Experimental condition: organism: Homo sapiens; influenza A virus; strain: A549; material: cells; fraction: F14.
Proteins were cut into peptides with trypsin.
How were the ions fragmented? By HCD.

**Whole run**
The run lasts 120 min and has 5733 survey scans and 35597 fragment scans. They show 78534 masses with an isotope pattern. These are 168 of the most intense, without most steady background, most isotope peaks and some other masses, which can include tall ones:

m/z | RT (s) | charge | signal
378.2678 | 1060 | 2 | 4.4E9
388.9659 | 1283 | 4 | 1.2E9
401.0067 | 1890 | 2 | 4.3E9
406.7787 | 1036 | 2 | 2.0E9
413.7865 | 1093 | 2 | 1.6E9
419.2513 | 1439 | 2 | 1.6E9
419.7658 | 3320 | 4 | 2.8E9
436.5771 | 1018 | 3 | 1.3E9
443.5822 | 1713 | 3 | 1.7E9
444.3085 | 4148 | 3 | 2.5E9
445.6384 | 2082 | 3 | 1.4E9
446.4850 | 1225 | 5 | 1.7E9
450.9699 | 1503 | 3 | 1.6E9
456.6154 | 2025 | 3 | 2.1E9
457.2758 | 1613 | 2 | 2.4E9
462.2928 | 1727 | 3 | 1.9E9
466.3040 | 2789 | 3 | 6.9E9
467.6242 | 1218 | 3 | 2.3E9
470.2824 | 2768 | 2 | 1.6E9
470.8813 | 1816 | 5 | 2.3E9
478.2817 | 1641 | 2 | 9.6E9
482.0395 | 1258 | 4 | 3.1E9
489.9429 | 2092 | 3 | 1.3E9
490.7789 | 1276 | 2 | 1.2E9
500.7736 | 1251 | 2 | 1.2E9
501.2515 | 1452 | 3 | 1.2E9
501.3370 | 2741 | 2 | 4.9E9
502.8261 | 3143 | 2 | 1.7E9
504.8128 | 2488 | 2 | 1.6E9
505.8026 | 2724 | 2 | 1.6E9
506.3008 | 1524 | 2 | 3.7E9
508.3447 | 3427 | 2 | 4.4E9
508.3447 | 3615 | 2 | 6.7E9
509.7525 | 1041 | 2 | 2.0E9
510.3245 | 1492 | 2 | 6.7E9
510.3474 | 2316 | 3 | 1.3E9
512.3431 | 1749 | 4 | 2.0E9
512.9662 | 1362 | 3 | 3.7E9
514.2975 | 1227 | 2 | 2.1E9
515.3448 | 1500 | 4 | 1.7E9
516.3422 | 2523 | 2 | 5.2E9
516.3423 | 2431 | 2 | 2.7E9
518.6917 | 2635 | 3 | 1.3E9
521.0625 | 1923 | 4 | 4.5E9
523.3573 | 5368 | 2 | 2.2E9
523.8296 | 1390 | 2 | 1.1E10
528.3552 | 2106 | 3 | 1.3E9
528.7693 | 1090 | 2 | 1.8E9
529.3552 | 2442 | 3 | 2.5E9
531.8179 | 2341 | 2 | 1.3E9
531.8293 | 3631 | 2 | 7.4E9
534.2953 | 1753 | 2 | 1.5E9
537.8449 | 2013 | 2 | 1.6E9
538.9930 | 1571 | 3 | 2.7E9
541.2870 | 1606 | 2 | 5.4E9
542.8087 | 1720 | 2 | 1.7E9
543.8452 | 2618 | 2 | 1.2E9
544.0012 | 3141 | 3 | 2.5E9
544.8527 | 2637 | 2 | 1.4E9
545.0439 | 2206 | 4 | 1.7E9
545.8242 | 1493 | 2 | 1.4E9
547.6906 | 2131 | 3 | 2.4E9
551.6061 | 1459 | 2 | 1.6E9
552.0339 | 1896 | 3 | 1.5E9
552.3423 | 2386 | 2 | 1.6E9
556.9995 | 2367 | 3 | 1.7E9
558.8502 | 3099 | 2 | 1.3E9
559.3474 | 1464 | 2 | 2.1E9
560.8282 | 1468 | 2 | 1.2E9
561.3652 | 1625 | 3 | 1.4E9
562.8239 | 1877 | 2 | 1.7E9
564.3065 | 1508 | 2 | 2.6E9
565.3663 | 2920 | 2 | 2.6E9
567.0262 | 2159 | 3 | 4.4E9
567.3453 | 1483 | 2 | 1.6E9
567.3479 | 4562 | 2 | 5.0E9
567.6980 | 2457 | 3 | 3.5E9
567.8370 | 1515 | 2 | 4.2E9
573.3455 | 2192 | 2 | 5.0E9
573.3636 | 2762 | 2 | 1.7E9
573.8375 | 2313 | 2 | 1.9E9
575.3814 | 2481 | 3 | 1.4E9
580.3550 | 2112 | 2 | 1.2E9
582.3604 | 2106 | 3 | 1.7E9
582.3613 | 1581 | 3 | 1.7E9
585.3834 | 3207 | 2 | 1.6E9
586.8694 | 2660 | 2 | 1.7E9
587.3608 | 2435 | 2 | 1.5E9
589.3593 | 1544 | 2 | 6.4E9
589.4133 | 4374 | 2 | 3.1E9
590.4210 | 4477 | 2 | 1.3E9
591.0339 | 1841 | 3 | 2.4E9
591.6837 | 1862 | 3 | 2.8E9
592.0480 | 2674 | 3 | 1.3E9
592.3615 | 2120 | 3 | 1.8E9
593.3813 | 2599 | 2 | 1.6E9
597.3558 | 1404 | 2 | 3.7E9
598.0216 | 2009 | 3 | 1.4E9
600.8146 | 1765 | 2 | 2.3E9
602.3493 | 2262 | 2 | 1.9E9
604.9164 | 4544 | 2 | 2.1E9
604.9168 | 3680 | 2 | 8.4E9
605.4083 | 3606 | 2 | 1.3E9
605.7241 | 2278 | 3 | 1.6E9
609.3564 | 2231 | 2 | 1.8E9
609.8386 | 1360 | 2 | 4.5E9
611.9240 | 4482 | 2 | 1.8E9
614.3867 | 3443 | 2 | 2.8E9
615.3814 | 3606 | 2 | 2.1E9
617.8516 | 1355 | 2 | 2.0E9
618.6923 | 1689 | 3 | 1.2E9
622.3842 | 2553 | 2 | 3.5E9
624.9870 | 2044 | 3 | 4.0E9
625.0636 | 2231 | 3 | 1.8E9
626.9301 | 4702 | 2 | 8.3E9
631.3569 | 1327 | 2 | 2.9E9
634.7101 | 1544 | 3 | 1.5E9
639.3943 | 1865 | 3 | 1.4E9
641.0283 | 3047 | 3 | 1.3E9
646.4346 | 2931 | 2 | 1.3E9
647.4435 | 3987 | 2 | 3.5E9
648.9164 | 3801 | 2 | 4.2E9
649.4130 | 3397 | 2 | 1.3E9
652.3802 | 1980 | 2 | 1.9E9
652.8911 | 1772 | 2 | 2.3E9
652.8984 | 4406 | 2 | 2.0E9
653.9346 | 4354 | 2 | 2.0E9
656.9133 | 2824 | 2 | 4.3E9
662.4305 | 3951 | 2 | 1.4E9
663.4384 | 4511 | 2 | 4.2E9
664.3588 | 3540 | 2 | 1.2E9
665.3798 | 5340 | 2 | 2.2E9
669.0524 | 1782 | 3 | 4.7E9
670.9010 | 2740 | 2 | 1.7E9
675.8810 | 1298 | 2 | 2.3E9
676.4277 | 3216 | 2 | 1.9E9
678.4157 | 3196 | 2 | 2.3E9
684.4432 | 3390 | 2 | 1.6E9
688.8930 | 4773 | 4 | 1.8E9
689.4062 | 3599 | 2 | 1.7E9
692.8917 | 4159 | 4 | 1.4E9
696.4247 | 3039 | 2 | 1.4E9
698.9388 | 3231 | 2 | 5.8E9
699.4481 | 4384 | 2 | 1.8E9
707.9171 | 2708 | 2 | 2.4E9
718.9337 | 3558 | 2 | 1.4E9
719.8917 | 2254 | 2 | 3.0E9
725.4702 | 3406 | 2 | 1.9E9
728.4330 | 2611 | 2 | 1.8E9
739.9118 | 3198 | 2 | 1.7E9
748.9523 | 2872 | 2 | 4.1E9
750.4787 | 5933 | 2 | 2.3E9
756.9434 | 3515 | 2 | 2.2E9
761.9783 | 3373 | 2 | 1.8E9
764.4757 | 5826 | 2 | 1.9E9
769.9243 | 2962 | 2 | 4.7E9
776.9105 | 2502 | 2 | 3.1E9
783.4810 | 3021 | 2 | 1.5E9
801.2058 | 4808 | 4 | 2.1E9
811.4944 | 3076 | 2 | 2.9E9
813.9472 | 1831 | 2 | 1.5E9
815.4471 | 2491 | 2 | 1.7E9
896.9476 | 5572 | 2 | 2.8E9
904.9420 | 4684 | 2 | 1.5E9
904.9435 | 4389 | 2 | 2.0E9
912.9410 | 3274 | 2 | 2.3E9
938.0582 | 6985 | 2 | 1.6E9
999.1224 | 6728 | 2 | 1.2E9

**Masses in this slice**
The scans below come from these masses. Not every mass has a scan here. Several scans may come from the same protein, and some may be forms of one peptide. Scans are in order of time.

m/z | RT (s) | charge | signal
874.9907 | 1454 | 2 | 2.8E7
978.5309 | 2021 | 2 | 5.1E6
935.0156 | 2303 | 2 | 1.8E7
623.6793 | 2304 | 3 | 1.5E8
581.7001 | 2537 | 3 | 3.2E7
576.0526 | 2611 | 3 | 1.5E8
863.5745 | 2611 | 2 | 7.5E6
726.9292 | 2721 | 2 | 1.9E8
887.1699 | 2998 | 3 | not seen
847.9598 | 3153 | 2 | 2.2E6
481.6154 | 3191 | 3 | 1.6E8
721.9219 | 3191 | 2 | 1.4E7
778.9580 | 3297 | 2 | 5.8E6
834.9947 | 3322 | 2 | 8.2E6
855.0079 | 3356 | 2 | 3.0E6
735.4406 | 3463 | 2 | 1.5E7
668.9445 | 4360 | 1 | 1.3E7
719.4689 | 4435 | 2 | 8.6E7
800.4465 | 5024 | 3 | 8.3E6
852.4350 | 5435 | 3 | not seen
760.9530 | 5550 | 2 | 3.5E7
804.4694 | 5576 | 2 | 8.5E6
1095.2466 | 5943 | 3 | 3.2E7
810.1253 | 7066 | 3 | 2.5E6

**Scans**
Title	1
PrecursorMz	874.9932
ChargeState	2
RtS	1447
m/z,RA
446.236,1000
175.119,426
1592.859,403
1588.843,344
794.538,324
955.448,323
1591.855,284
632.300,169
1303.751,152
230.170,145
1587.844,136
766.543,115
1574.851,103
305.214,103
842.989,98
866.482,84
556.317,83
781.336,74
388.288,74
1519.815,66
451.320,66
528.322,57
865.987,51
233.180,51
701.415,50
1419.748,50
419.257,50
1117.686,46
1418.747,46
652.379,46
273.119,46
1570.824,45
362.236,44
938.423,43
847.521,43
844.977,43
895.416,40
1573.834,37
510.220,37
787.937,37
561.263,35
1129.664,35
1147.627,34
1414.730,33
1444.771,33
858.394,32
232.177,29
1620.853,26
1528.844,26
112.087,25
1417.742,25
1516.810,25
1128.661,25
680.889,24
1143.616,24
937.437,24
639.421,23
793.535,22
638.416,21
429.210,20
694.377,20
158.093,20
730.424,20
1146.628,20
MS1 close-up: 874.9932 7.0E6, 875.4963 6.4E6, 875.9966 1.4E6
Matches:
  (tmtpro)-GK(tmtpro)PPEADGVDR - confident, 99%
Protein: Tight junction protein 1 (TJP1, Q07157)
Annotated peaks: imm. R-NH3 at 112.087, y1-NH3 at 158.093, y1 at 175.119, y2-NH3 at 273.119, tag ion at 305.214, b1 at 362.236, y4-NH3 at 429.210, y4 at 446.236, PPEAD internal at 510.220, y5 at 561.263, y6 at 632.300, b7 2+ at 652.379, b8 2+ at 680.889, y10 2+ at 694.377, b9 2+ at 730.424, a2 at 766.543, b10 2+ at 787.937, b2 at 794.538, y8 at 858.394, p-H2O 2+ at 865.987, p-NH3 2+ at 866.482, y9-H2O at 937.437, y9-NH3 at 938.423, y9 at 955.448, b5 at 1117.686, b7 at 1303.751

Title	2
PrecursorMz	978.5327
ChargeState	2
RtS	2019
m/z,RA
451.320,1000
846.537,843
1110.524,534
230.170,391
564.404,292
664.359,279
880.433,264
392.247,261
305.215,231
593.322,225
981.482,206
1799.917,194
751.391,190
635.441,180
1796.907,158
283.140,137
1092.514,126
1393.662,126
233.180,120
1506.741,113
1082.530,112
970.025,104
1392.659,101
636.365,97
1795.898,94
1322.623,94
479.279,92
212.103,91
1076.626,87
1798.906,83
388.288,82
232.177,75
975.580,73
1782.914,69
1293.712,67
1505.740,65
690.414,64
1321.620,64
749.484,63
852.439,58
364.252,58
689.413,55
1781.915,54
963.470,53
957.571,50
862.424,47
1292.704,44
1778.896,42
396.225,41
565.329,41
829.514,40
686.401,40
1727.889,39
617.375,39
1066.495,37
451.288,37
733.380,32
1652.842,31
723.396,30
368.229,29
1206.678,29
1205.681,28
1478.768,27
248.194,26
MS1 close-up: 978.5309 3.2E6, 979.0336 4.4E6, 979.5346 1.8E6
Matches:
  (tmtpro)-SSNASETEPNAIK(tmtpro) - confident, 99%
Protein: Probable JmjC domain-containing histone demethylation protein 2C (JMJD1C, Q15652)
Annotated peaks: PN internal at 212.103, PNA internal at 283.140, tag ion at 305.215, a1 at 364.252, b1 at 392.247, PNAI internal at 396.225, a2 at 451.288, y1 at 451.320, b2 at 479.279, y2 at 564.404, a3 at 565.329, b3 at 593.322, y3 at 635.441, a4 at 636.365, b4 at 664.359, a5 at 723.396, b5-H2O at 733.380, y4 at 749.484, b5 at 751.391, y5-NH3 at 829.514, y5 at 846.537, a6 at 852.439, b6-H2O at 862.424, b6 at 880.433, y6-H2O at 957.571, b7-H2O at 963.470, p-NH3 2+ at 970.025, y6 at 975.580, b7 at 981.482, y7 at 1076.626, a8 at 1082.530, b8-H2O at 1092.514, b8 at 1110.524, y8 at 1205.681, y8 13C at 1206.678, y9 at 1292.704, y9 13C at 1293.712, b10 at 1321.620, b10 13C at 1322.623, b11 at 1392.659, b11 13C at 1393.662, b12 at 1505.740, b12 13C at 1506.741

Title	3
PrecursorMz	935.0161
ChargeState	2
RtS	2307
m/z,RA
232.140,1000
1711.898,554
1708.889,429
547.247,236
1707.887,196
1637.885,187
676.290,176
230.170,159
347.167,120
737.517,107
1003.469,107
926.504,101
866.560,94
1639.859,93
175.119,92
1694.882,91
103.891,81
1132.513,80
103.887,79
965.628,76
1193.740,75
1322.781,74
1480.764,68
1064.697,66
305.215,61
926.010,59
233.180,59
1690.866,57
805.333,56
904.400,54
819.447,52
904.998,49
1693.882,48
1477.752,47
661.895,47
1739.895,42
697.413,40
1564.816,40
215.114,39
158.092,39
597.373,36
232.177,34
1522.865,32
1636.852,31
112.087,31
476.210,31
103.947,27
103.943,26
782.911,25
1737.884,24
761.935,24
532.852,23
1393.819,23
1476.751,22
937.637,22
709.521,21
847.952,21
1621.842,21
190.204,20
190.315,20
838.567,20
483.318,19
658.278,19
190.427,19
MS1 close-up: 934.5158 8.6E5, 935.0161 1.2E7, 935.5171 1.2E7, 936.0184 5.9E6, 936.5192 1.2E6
Matches:
  (tmtpro)-K(tmtpro)EVVEEAEN(deam)GR - confident, 99%
Protein: Prothymosin alpha (PTMA, P06454)
Annotated peaks: imm. R-NH3 at 112.087, y1-NH3 at 158.092, y1 at 175.119, y2-NH3 at 215.114, y2 at 232.140, tag ion at 305.215, y3 at 347.167, y4 at 476.210, y5 at 547.247, b5 2+ at 597.373, y6-H2O at 658.278, b6 2+ at 661.895, y6 at 676.290, b7 2+ at 697.413, a1 at 709.521, b1 at 737.517, b8 2+ at 761.935, y7 at 805.333, b9 2+ at 819.447, a2 at 838.567, b10 2+ at 847.952, b2 at 866.560, y8 at 904.400, p-H2O 2+ at 926.010, p-NH3 2+ at 926.504, a3 at 937.637, b3 at 965.628, y9 at 1003.469, b4 at 1064.697, y10 at 1132.513, b5 at 1193.740, b6 at 1322.781, b7 at 1393.819, b8 at 1522.865, b9 at 1637.885

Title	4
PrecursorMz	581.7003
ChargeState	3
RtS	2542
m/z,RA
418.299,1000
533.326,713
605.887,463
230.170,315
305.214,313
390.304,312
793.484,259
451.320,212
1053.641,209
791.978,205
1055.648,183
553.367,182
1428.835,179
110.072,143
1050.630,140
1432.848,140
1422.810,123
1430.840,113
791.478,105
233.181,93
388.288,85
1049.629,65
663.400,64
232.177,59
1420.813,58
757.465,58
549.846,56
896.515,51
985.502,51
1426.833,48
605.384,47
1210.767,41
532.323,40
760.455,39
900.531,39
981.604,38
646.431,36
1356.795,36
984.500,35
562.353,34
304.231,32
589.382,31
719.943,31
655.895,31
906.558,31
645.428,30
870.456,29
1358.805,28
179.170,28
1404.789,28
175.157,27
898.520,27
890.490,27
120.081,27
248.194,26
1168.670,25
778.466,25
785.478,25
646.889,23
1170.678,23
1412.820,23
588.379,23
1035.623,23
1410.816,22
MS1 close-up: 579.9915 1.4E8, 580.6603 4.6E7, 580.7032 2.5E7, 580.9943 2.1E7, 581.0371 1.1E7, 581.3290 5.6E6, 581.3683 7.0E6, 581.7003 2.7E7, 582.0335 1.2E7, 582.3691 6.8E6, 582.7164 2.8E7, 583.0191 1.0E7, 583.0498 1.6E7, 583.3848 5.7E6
Matches: no confident match

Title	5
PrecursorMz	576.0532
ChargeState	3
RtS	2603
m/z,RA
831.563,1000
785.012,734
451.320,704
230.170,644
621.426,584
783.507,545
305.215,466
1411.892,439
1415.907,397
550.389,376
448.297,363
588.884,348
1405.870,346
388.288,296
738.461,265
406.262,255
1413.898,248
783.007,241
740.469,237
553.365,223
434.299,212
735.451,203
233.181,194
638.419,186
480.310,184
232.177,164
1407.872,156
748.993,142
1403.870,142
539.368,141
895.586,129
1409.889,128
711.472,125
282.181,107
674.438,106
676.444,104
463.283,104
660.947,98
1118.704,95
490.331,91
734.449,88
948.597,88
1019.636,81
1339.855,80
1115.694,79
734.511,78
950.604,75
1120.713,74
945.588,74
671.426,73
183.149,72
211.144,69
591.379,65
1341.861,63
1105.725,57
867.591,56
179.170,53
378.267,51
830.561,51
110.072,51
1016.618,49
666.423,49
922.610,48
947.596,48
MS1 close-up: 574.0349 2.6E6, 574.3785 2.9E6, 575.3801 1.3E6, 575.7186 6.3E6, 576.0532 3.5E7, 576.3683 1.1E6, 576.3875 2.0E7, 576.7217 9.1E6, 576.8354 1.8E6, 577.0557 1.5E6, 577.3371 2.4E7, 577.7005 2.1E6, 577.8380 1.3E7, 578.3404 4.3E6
Matches:
  (tmtpro)-TGK(tmtpro)PIAVK(tmtpro) - confident, 99%
Protein: Cold shock domain-containing protein E1 (CSDE1, O75534)
Annotated peaks: PIA internal at 282.181, tag ion at 305.215, a1 at 378.267, b1 at 406.262, b3 2+ at 448.297, y1 at 451.320, b2 at 463.283, y2 at 550.389, b5 2+ at 553.365, b6 2+ at 588.884, y3 at 621.426, b7 2+ at 638.419, y7 2+ at 660.947, y4 at 734.511, y5 at 831.563, a3 at 867.591, b3 at 895.586, b5 at 1105.725

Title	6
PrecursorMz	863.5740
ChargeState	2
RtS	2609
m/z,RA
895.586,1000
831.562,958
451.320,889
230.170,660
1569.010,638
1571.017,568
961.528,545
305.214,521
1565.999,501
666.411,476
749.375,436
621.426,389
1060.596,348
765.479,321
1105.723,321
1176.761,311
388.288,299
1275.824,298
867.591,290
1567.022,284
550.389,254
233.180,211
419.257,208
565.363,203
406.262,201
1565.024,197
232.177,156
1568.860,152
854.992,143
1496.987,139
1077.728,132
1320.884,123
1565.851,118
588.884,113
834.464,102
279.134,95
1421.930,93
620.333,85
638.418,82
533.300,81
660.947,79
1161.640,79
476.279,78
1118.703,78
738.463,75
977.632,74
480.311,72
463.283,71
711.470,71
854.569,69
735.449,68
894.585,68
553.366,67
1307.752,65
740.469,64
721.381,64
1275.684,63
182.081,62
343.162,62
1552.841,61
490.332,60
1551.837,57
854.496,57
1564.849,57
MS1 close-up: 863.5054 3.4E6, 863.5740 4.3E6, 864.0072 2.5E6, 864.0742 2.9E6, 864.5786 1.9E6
The same neutral mass as scan 5, in a different charge state and at about the same time. Shared peaks include scan 5's b5 2+, b6 2+, b7 2+, y1, y2, y3, y5 and y7 2+.
Matches:
  (tmtpro)-TGK(tmtpro)PIAVK(tmtpro) - confident, 99%
Protein: Cold shock domain-containing protein E1 (CSDE1, O75534)
Annotated peaks: tag ion at 305.214, b1 at 406.262, y1 at 451.320, b2 at 463.283, y2 at 550.389, b5 2+ at 553.366, b6 2+ at 588.884, y3 at 621.426, b7 2+ at 638.418, y7 2+ at 660.947, y5 at 831.562, p-H2O 2+ at 854.569, a3 at 867.591, b3 at 895.586, a5 at 1077.728, b5 at 1105.723, b6 at 1176.761, b7 at 1275.824, y7 at 1320.884
Another precursor seems to contribute: (tmtpro)-NGGSEIVVTNK(tmtpro) (2+, m/z 863.50): b2 at 476.279, b3 at 533.300, y2 at 565.363, b4 at 620.333, y3 at 666.411, b5 at 749.375, y4 at 765.479, b7 at 961.528, y6 at 977.632, b8 at 1060.596, b9 at 1161.640, b10 at 1275.684, y10 at 1307.752

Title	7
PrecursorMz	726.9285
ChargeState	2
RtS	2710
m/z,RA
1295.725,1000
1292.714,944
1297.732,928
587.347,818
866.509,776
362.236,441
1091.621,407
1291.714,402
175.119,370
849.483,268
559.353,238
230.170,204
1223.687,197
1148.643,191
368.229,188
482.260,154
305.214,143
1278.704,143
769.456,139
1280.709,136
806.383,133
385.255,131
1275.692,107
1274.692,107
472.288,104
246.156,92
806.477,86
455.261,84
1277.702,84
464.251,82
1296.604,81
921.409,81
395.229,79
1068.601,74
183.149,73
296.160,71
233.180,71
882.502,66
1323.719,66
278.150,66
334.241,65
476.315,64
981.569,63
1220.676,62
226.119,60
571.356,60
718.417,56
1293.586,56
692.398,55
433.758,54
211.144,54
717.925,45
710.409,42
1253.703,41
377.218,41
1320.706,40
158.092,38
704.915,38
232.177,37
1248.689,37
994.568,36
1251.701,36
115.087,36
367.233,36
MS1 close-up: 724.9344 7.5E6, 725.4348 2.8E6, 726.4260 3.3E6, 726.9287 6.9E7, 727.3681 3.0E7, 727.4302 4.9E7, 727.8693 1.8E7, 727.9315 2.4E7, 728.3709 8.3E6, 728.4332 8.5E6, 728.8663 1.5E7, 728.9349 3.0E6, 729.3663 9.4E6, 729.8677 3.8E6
Matches:
  (tmtpro)-GPQPPTVSPIR - confident, 99%
Protein: 28S rRNA (cytosine(4447)-C(5))-methyltransferase (NOP2, P46087)
Annotated peaks: y1-NH3 at 158.092, y1 at 175.119, PI-CO internal at 183.149, PI internal at 211.144, PQ internal at 226.119, PPT-H2O internal at 278.150, PPT internal at 296.160, tag ion at 305.214, a1 at 334.241, b1 at 362.236, y3-NH3 at 368.229, y3 at 385.255, PPTV internal at 395.229, y8 2+ at 433.758, y4-NH3 at 455.261, y4 at 472.288, PPTVS internal at 482.260, a3 at 559.353, y5 at 571.356, b3 at 587.347, p-H2O 2+ at 717.925, p-NH3 2+ at 718.417, y7 at 769.456, y8-NH3 at 849.483, y8 at 866.509, b6 at 882.502, b7 at 981.569, y9 at 994.568, b8 at 1068.601, y10 at 1091.621

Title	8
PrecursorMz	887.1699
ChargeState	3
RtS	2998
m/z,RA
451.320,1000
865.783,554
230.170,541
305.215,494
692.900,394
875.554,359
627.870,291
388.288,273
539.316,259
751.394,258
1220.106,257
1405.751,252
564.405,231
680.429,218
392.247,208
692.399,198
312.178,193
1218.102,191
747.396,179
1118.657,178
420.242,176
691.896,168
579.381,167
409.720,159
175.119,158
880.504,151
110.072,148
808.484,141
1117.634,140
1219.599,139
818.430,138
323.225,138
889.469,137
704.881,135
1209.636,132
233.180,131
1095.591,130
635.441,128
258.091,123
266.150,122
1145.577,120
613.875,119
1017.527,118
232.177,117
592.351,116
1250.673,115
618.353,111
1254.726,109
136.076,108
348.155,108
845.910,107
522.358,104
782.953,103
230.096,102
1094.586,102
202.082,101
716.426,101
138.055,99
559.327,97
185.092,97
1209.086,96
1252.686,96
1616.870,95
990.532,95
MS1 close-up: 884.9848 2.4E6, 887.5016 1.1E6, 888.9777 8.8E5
Matches:
  (tmtpro)-SFPDK(tmtpro)APVNGTEQTQK(tmtpro) - confident, 99%
Protein: Tight junction protein 1 (TJP1, Q07157)
Annotated peaks: tag ion at 305.215, b1 at 392.247, y1 at 451.320, b2 at 539.316, y2 at 579.381, b5 2+ at 592.351, b3-H2O at 618.353, b6 2+ at 627.870, y3 at 680.429, PDK(tmtpro)A internal at 716.426, b4 at 751.394, b9 2+ at 782.953, y4 at 808.484, b13 2+ at 990.532, y7 at 1095.591, y8 at 1209.636, b6 at 1254.726, y10 at 1405.751

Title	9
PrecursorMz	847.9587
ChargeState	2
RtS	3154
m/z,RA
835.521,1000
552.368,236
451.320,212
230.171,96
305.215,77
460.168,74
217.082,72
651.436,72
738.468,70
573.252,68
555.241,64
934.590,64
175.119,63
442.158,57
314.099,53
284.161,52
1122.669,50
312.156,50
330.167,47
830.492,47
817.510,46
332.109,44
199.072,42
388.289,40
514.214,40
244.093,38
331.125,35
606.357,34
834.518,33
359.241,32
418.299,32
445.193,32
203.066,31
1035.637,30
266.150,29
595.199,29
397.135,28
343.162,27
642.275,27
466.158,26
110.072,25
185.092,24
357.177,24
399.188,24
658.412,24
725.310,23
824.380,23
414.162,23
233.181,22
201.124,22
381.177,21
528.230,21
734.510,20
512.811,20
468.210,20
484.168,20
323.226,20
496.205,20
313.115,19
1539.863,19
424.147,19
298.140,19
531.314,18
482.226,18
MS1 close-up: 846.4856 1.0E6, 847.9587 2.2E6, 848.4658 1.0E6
Matches:
  GADSELSTVPSVTK(tmtpro) - confident, 99%
Protein: 28S rRNA (cytosine(4447)-C(5))-methyltransferase (NOP2, P46087)
Annotated peaks: PS internal at 185.092, SE-H2O internal at 199.072, LS internal at 201.124, DS internal at 203.066, SE internal at 217.082, b3 at 244.093, VPS-H2O internal at 266.150, VPS internal at 284.161, tag ion at 305.215, SEL-H2O internal at 312.156, b4-H2O at 313.115, DSE-H2O internal at 314.099, SEL internal at 330.167, b4 at 331.125, DSE internal at 332.109, b5-H2O at 442.158, DSEL internal at 445.193, y1 at 451.320, b5 at 460.168, y2 at 552.368, b6-H2O at 555.241, b6 at 573.252, b7-H2O at 642.275, y3 at 651.436, y4 at 738.468, y5-H2O at 817.510, y5 at 835.521, y6 at 934.590, y7 at 1035.637, y8 at 1122.669

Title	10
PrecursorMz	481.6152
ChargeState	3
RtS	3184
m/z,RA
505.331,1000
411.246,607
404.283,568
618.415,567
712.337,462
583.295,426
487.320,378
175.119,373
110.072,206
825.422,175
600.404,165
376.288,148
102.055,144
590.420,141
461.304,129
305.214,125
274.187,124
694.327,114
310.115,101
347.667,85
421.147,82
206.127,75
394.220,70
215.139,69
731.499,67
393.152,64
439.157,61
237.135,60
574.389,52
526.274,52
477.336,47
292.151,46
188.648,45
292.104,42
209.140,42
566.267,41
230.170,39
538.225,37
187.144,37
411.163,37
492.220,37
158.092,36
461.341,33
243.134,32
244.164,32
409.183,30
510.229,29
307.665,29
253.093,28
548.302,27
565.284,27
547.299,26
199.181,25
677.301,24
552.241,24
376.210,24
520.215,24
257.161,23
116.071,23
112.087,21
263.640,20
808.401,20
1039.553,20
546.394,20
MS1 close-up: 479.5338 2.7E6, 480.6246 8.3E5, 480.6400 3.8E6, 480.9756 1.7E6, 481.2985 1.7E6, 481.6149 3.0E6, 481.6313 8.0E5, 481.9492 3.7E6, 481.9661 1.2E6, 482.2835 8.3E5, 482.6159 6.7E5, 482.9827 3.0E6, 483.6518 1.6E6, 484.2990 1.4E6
Matches:
  (tmtpro)-VTLLEGDHVR - confident, 99%
Protein: Cold shock domain-containing protein E1 (CSDE1, O75534)
Annotated peaks: imm. E at 102.055, imm. H at 110.072, imm. R-NH3 at 112.087, y1-NH3 at 158.092, y1 at 175.119, TL-CO internal at 187.144, y3 2+ at 206.127, HV-CO internal at 209.140, TL internal at 215.139, HV internal at 237.135, LE internal at 243.134, DH internal at 253.093, y2-NH3 at 257.161, y4 2+ at 263.640, y2 at 274.187, y5 2+ at 292.151, tag ion at 305.214, GDH internal at 310.115, y6-H2O 2+ at 347.667, a1 at 376.288, y3-NH3 at 394.220, b1 at 404.283, GDHV internal at 409.183, y3 at 411.246, EGDH internal at 439.157, a2 at 477.336, b2-H2O at 487.320, b2 at 505.331, y4 at 526.274, y5-H2O at 565.284, y5-NH3 at 566.267, y5 at 583.295, a3 at 590.420, b3-H2O at 600.404, b3 at 618.415, y6-H2O at 694.327, y6 at 712.337, b4 at 731.499, y7-NH3 at 808.401, y7 at 825.422, y9 at 1039.553

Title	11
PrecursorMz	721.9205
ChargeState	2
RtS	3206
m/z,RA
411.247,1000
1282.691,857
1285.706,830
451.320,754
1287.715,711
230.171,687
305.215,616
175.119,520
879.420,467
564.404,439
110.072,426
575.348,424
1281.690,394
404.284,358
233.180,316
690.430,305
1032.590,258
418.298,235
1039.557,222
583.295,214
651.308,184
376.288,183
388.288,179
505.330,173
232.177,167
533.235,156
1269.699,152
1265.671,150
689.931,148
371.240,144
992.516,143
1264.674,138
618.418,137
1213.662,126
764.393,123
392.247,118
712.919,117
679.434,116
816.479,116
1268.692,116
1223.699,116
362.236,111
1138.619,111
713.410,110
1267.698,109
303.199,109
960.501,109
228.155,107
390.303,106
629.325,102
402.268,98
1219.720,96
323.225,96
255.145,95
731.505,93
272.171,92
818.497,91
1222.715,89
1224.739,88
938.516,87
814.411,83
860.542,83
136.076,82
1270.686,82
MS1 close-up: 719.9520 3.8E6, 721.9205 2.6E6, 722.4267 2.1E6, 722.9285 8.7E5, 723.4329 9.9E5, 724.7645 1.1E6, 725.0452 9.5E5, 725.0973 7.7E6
Same neutral mass as scan 10, at another charge and at about the same time. Shared peaks include that scan's b1, b2, b3, b4, y1, y3, y5 and y9.
Matches:
  (tmtpro)-VTLLEGDHVR - confident, 99%
Protein: Cold shock domain-containing protein E1 (CSDE1, O75534)
Annotated peaks: imm. H at 110.072, y1 at 175.119, tag ion at 305.215, a1 at 376.288, b1 at 404.284, y3 at 411.247, b2 at 505.330, y5 at 583.295, b3 at 618.418, p-H2O 2+ at 712.919, p-NH3 2+ at 713.410, b4 at 731.505, b5 at 860.542, b7 at 1032.590, y9 at 1039.557

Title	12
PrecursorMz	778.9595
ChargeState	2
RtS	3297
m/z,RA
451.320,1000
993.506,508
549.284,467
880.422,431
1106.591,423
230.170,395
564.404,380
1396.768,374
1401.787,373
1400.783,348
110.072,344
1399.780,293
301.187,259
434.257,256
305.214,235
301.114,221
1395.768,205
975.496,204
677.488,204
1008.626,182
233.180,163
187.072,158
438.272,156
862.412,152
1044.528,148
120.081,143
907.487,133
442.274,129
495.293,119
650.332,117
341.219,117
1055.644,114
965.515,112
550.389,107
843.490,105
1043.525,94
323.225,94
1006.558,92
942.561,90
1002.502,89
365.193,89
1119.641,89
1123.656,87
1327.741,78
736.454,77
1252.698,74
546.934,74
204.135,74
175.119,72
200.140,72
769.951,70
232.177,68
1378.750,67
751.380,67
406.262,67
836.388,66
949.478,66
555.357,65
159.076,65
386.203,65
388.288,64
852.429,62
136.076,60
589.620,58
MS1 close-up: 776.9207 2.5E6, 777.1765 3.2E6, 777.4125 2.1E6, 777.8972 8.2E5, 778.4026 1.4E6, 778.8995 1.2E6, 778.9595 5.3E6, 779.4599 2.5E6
Matches:
  (tmtpro)-EDTETLIK(tmtpro) - confident, 98%
Protein: Testis-expressed protein 10 (TEX10, Q9NXF1)
Annotated peaks: tag ion at 305.214, a1 at 406.262, b1 at 434.257, y1 at 451.320, b2 at 549.284, y2 at 564.404, b3 at 650.332, y3 at 677.488, p-H2O 2+ at 769.951, a5 at 852.429, b5-H2O at 862.412, b5 at 880.422, a6 at 965.515, b6-H2O at 975.496, b6 at 993.506, y6 at 1008.626, b7 at 1106.591, y7 at 1123.656

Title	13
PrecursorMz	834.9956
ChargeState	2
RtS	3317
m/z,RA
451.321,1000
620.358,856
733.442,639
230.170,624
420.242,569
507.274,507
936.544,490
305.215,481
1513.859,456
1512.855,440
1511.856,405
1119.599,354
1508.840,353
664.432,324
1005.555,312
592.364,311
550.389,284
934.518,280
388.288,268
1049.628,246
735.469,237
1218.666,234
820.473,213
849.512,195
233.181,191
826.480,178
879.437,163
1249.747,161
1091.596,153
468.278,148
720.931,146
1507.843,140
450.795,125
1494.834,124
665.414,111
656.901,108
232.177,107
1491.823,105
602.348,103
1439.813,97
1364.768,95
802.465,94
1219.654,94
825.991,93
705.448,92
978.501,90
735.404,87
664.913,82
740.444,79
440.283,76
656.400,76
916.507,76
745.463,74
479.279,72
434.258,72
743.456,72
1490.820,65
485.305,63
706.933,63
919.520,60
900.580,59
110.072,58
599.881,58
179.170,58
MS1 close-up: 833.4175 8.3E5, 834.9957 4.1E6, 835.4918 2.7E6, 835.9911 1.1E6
Matches:
  (tmtpro)-DSIISNANVK(tmtpro) - confident, 99%
Protein: Probable JmjC domain-containing histone demethylation protein 2C (JMJD1C, Q15652)
Annotated peaks: tag ion at 305.215, b1 at 420.242, y1 at 451.321, a2 at 479.279, b2 at 507.274, y2 at 550.389, a3 at 592.364, b3-H2O at 602.348, b3 at 620.358, y3 at 664.432, a4 at 705.448, b4 at 733.442, y4 at 735.469, b5-H2O at 802.465, b5 at 820.473, p-H2O 2+ at 825.991, p-NH3 2+ at 826.480, y5 at 849.512, b6-H2O at 916.507, y6-NH3 at 919.520, b6 at 934.518, y6 at 936.544, b7 at 1005.555, y7 at 1049.628, b8 at 1119.599, b9 at 1218.666, y9 at 1249.747
Another precursor seems to contribute: (tmtpro)-ESAATDVLQK(tmtpro) (2+, m/z 835.49): b6 at 879.437, b7 at 978.501, b8 at 1091.596, b9 at 1219.654

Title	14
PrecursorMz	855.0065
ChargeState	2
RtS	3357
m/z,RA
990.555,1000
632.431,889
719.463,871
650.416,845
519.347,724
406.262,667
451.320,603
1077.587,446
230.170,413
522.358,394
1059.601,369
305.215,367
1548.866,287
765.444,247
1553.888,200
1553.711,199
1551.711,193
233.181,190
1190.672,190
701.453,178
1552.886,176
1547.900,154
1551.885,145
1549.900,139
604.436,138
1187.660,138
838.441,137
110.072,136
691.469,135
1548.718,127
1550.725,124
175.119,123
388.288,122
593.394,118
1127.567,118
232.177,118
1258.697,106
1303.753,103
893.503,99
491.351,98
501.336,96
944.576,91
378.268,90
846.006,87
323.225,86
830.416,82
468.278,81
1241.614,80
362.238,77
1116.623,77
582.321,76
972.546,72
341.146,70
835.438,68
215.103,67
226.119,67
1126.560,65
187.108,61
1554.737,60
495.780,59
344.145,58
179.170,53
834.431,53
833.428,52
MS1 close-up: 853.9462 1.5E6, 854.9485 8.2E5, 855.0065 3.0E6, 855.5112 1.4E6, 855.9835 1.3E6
Matches:
  (tmtpro)-TLLSPQDGAAK(tmtpro) - confident, 99%
Protein: Intraflagellar transport protein 172 homolog (IFT172, Q9UG01)
Annotated peaks: PQ internal at 226.119, tag ion at 305.215, PQD internal at 341.146, a1 at 378.268, b1 at 406.262, y1 at 451.320, a2 at 491.351, y7 2+ at 495.780, b2-H2O at 501.336, b2 at 519.347, y2 at 522.358, y3 at 593.394, a3 at 604.436, b3 at 632.431, y4 at 650.416, a4 at 691.469, b4-H2O at 701.453, b4 at 719.463, y5 at 765.444, p-H2O 2+ at 846.006, y6 at 893.503, b6 at 944.576, y7-H2O at 972.546, y7 at 990.555, b7 at 1059.601, y8 at 1077.587, b8 at 1116.623, b9 at 1187.660, y9 at 1190.672, b10 at 1258.697, y10 at 1303.753

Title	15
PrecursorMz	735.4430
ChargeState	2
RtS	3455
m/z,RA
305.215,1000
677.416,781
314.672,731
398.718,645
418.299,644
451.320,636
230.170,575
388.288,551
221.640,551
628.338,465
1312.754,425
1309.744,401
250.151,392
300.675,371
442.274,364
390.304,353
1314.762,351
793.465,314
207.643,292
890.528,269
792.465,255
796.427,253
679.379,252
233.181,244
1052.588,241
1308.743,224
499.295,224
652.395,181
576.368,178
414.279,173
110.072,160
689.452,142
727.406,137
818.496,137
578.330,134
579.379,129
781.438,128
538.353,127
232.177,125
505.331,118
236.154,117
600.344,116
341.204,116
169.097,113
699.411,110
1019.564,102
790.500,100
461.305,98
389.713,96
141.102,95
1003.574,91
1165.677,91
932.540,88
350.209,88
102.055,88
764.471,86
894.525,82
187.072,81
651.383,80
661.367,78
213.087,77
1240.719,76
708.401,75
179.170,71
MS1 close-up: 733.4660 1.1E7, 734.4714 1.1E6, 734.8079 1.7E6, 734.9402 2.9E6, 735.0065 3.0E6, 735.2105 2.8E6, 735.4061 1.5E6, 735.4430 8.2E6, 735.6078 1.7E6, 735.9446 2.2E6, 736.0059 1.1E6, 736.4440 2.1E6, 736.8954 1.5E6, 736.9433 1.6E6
Matches:
  (tmtpro)-ISALENSK(tmtpro) - confident, 99%
Protein: Serine/threonine-protein kinase tousled-like 2 (TLK2, Q86UE8)
Annotated peaks: imm. E at 102.055, tag ion at 305.215, a1 at 390.304, b1 at 418.299, y1 at 451.320, b2 at 505.331, y2 at 538.353, b3 at 576.368, y3 at 652.395, b4 at 689.452, y4 at 781.438, a5 at 790.500, b5 at 818.496, y5 at 894.525, b6 at 932.540, b7 at 1019.564, y7 at 1052.588

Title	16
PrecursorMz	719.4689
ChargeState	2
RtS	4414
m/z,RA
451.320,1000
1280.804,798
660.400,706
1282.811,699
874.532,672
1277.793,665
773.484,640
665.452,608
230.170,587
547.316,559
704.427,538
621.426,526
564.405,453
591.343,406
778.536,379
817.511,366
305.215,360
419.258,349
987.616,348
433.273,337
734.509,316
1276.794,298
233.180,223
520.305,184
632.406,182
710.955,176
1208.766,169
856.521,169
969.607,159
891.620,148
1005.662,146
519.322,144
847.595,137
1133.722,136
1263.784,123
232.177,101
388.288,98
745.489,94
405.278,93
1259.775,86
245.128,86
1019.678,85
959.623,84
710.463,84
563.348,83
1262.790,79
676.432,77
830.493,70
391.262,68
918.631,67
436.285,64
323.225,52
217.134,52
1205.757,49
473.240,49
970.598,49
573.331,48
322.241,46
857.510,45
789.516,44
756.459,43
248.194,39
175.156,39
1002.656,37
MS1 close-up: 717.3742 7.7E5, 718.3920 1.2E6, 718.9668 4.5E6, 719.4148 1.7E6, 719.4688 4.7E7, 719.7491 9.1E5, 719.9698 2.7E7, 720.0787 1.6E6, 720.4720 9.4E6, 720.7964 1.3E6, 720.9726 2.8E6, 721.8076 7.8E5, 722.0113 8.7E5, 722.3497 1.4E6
Matches:
  (tmtpro)-QSALLGLK(tmtpro) - confident, 99%
Protein: Testis-expressed protein 10 (TEX10, Q9NXF1)
Annotated peaks: tag ion at 305.215, a1 at 405.278, b1 at 433.273, y1 at 451.320, b2 at 520.305, a3 at 563.348, y2 at 564.405, b3-H2O at 573.331, b3 at 591.343, y3 at 621.426, a4 at 676.432, b4 at 704.427, p-H2O 2+ at 710.463, p-NH3 2+ at 710.955, y4 at 734.509, a5 at 789.516, b5 at 817.511, y5 at 847.595, b6-H2O at 856.521, b6-NH3 at 857.510, b6 at 874.532, y6 at 918.631, a7 at 959.623, b7-H2O at 969.607, b7-NH3 at 970.598, b7 at 987.616, y7 at 1005.662

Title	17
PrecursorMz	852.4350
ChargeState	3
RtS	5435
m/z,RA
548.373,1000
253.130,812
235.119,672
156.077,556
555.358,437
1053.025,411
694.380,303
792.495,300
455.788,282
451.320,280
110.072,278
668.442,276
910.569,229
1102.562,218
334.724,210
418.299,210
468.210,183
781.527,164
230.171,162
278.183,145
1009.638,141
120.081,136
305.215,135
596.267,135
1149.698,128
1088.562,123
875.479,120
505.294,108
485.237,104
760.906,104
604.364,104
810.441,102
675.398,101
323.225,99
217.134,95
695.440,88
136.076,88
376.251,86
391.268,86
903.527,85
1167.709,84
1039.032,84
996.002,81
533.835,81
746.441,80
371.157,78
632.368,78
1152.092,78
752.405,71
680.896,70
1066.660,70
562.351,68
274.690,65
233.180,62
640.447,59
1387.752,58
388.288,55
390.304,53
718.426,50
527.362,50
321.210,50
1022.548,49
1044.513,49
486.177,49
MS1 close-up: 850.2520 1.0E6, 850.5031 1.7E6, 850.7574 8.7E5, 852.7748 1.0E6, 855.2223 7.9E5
Matches:
  (tmtpro)-AEVAAEFLNDRVPNC(cam)NVVPH - confident, 99%
Protein: NEDD8-activating enzyme E1 catalytic subunit (UBA3, Q8TBC4)
Annotated peaks: imm. H at 110.072, imm. F at 120.081, y1 at 156.077, y2-H2O at 235.119, y2 at 253.130, tag ion at 305.215, b1 at 376.251, PNC(cam)N internal at 486.177, b2 at 505.294, b3 at 604.364, b4 at 675.398, b5 at 746.441, b11 2+ at 760.906, b12 2+ at 810.441, b6 at 875.479, b15 2+ at 996.002, b7 at 1022.548, b16-NH3 2+ at 1044.513, b16 2+ at 1053.025, b17 2+ at 1102.562, b18 2+ at 1152.092

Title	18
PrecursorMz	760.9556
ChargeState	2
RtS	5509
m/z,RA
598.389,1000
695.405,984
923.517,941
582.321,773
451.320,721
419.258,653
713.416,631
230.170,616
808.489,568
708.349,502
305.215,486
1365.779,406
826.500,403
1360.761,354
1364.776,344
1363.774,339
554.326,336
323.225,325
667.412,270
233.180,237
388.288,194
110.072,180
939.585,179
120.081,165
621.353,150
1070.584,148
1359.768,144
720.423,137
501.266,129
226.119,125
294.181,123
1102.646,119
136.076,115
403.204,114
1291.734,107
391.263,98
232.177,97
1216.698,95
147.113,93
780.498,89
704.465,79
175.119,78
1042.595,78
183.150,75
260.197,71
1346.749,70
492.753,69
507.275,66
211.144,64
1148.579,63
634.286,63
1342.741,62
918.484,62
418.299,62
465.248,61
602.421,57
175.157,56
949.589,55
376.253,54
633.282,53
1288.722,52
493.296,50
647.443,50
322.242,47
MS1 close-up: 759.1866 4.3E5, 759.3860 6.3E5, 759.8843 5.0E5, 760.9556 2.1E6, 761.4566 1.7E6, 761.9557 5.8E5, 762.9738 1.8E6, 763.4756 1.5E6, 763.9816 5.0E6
Matches:
  (tmtpro)-NYLIDFK(tmtpro) - confident, 99%
Protein: Testis-expressed protein 10 (TEX10, Q9NXF1)
Annotated peaks: imm. F at 120.081, imm. Y at 136.076, tag ion at 305.215, a1 at 391.263, b1 at 419.258, y1 at 451.320, a2 at 554.326, b2 at 582.321, y2 at 598.389, a3 at 667.412, b3 at 695.405, y3 at 713.416, a4 at 780.498, b4 at 808.489, y4 at 826.500, b5 at 923.517, y5 at 939.585, a6 at 1042.595, b6 at 1070.584, y6 at 1102.646

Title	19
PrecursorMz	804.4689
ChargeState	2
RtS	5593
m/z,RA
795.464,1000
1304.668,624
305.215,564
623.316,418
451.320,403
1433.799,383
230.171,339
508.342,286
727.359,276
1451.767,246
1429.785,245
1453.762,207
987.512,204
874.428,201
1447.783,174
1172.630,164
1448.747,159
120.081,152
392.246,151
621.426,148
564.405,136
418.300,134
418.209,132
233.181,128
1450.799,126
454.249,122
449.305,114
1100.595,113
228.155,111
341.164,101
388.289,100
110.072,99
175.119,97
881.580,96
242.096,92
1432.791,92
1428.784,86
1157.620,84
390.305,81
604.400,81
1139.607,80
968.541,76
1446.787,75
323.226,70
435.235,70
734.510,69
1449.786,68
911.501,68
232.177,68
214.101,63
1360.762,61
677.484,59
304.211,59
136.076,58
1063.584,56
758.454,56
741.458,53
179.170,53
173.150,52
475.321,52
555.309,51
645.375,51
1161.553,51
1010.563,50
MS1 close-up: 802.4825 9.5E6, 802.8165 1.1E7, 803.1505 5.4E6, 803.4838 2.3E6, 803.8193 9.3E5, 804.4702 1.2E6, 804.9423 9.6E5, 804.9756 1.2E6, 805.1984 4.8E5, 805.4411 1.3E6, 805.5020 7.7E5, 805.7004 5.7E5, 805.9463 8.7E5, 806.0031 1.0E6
Matches:
  (tmtpro)-SYGDFLLGK(tmtpro) - confident, 99%
Protein: 28S rRNA (cytosine(4447)-C(5))-methyltransferase (NOP2, P46087)
Annotated peaks: imm. F at 120.081, imm. Y at 136.076, tag ion at 305.215, b1 at 392.246, y1 at 451.320, y2 at 508.342, b2 at 555.309, y3-NH3 at 604.400, y3 at 621.426, b4 at 727.359, y4 at 734.510, p-H2O 2+ at 795.464, b5 at 874.428, y5 at 881.580, b6 at 987.512, b7 at 1100.595, b8-H2O at 1139.607, b8 at 1157.620

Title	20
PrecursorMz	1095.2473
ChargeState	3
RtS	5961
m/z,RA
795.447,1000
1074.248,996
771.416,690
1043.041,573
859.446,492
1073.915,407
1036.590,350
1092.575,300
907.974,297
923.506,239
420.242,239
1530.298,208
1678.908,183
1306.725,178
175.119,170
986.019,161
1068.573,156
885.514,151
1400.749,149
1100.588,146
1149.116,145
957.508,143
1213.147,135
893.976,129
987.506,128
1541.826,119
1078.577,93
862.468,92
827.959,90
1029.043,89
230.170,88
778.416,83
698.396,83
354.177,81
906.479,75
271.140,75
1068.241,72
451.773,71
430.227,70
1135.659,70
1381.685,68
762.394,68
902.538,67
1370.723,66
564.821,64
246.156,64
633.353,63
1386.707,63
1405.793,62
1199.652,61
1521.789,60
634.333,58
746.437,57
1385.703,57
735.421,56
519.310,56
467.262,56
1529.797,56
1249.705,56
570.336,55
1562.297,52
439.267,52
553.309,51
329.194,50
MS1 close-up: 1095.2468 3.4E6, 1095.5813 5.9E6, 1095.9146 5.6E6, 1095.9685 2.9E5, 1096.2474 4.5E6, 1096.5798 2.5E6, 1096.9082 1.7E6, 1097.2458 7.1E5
Matches:
  (tmtpro)-DVNLRPEQLGDIC(cam)VGNVLQPGAGAIM(ox)AR - confident, 99%
Protein: 3-ketoacyl-CoA thiolase, peroxisomal (ACAA1, P09110)
Annotated peaks: y1 at 175.119, y2 at 246.156, VGN internal at 271.140, y3-CH4SO at 329.194, QPGA internal at 354.177, b1 at 420.242, y9 2+ at 430.227, b5 2+ at 451.773, PGAGAI internal at 467.262, b2 at 519.310, b7 2+ at 564.821, y6-CH4SO at 570.336, b3 at 633.353, y6 at 634.333, y8-CH4SO at 698.396, b4 at 746.437, y8 at 762.394, b11 2+ at 771.416, y9-CH4SO at 795.447, b12 2+ at 827.959, y9 at 859.446, b5-NH3 at 885.514, b5 at 902.538, b13 2+ at 907.974, y10-CH4SO at 923.506, b14 2+ at 957.508, b15 2+ at 986.019, y10 at 987.506, y11-CH4SO at 1036.590, b16 2+ at 1043.041, p-CH4SO 3+ at 1073.915, p-CH4SO 3+ 13C at 1074.248, b17 2+ at 1092.575, y11 at 1100.588, y12-CH4SO at 1135.659, b18 2+ at 1149.116, y12 at 1199.652, b19 2+ at 1213.147, y13-CH4SO at 1249.705, y14-CH4SO at 1306.725, y14 at 1370.723, y15-CH4SO at 1405.793, b11 at 1541.826, y17-CH4SO at 1678.908

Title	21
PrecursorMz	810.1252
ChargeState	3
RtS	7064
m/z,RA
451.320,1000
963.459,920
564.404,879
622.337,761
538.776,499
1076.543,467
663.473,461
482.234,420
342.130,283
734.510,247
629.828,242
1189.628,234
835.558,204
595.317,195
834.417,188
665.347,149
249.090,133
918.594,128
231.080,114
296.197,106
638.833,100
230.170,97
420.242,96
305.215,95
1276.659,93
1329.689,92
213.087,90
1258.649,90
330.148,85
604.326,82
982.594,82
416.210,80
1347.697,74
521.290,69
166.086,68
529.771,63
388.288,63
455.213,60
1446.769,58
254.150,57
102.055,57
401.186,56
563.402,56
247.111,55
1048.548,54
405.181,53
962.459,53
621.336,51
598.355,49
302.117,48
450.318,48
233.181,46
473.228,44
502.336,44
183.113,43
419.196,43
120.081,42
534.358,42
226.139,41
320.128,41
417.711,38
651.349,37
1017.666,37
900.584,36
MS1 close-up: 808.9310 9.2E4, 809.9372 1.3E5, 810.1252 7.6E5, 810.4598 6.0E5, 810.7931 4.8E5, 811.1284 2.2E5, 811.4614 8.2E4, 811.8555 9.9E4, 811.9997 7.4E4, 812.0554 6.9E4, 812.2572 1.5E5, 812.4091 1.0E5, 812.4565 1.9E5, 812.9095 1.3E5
Matches:
  (tmtpro)-DTTPDELLSAVM(ox)TAVLK(tmtpro) - confident, 99%
Protein: 3-ketoacyl-CoA thiolase, peroxisomal (ACAA1, P09110)
Annotated peaks: imm. E at 102.055, PD internal at 213.087, M(ox)T-H2O internal at 231.080, VM(ox) internal at 247.111, M(ox)T internal at 249.090, M(ox)TA-H2O internal at 302.117, tag ion at 305.215, M(ox)TA internal at 320.128, PDE internal at 342.130, SAVM(ox) internal at 405.181, AVM(ox)T internal at 419.196, b1 at 420.242, y1 at 451.320, PDEL internal at 455.213, b2 at 521.290, y2 at 564.404, b3-H2O at 604.326, b3 at 622.337, y3 at 663.473, y4 at 734.510, b5 at 834.417, y5 at 835.558, y6-CH4SO at 918.594, b6 at 963.459, y6 at 982.594, y7-CH4SO at 1017.666, a7 at 1048.548, b7 at 1076.543, b8 at 1189.628, b9-H2O at 1258.649, b9 at 1276.659, b10-H2O at 1329.689, b10 at 1347.697, b11 at 1446.769

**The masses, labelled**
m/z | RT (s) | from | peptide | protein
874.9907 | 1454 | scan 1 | (tmtpro)-GK(tmtpro)PPEADGVDR | TJP1
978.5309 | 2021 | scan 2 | (tmtpro)-SSNASETEPNAIK(tmtpro) | JMJD1C
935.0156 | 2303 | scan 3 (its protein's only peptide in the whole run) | (tmtpro)-K(tmtpro)EVVEEAEN(deam)GR | PTMA (rests on one peptide)
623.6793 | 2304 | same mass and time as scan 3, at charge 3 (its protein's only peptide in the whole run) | (tmtpro)-K(tmtpro)EVVEEAEN(deam)GR | PTMA (rests on one peptide)
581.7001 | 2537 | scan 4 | not assigned | -
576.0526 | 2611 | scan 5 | (tmtpro)-TGK(tmtpro)PIAVK(tmtpro) | CSDE1
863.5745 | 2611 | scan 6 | (tmtpro)-TGK(tmtpro)PIAVK(tmtpro) | CSDE1
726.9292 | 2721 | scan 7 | (tmtpro)-GPQPPTVSPIR | NOP2
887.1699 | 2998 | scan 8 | (tmtpro)-SFPDK(tmtpro)APVNGTEQTQK(tmtpro) | TJP1
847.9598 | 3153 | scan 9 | GADSELSTVPSVTK(tmtpro) | NOP2
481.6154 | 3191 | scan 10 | (tmtpro)-VTLLEGDHVR | CSDE1
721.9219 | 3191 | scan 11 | (tmtpro)-VTLLEGDHVR | CSDE1
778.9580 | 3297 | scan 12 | (tmtpro)-EDTETLIK(tmtpro) | TEX10
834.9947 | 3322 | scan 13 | (tmtpro)-DSIISNANVK(tmtpro) | JMJD1C
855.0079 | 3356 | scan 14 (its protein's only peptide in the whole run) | (tmtpro)-TLLSPQDGAAK(tmtpro) | IFT172 (rests on one peptide)
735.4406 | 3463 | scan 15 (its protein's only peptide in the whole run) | (tmtpro)-ISALENSK(tmtpro) | TLK2 (rests on one peptide)
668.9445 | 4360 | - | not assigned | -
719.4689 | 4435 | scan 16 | (tmtpro)-QSALLGLK(tmtpro) | TEX10
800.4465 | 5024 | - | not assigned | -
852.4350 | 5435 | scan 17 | (tmtpro)-AEVAAEFLNDRVPNC(cam)NVVPH | UBA3
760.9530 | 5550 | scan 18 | (tmtpro)-NYLIDFK(tmtpro) | TEX10
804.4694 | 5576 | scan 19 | (tmtpro)-SYGDFLLGK(tmtpro) | NOP2
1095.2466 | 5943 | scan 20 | (tmtpro)-DVNLRPEQLGDIC(cam)VGNVLQPGAGAIM(ox)AR | ACAA1
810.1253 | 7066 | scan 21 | (tmtpro)-DTTPDELLSAVM(ox)TAVLK(tmtpro) | ACAA1

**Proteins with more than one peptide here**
- Scans 1 and 8: 2 peptides of Tight junction protein 1 (TJP1, Q07157). These scans cover residues 1402-1412 and 1503-1518 of its 1748 residues.
- Scans 2 and 13: 2 peptides of Probable JmjC domain-containing histone demethylation protein 2C (JMJD1C, Q15652). These scans cover residues 1496-1508 and 2227-2236 of its 2540 residues.
- Scans 5, 6, 10 and 11: 2 peptides of Cold shock domain-containing protein E1 (CSDE1, O75534). These scans cover residues 79-86 and 308-317 of its 798 residues.
- Scans 7, 9 and 19: 3 peptides of 28S rRNA (cytosine(4447)-C(5))-methyltransferase (NOP2, P46087). These scans cover residues 279-287, 656-669 and 779-789 of its 812 residues.
- Scans 12, 16 and 18: 3 peptides of Testis-expressed protein 10 (TEX10, Q9NXF1). These scans cover residues 75-82, 386-392 and 497-504 of its 929 residues.
- Scans 20 and 21: 2 peptides of 3-ketoacyl-CoA thiolase, peroxisomal (ACAA1, P09110). These scans cover residues 58-102 of its 424 residues.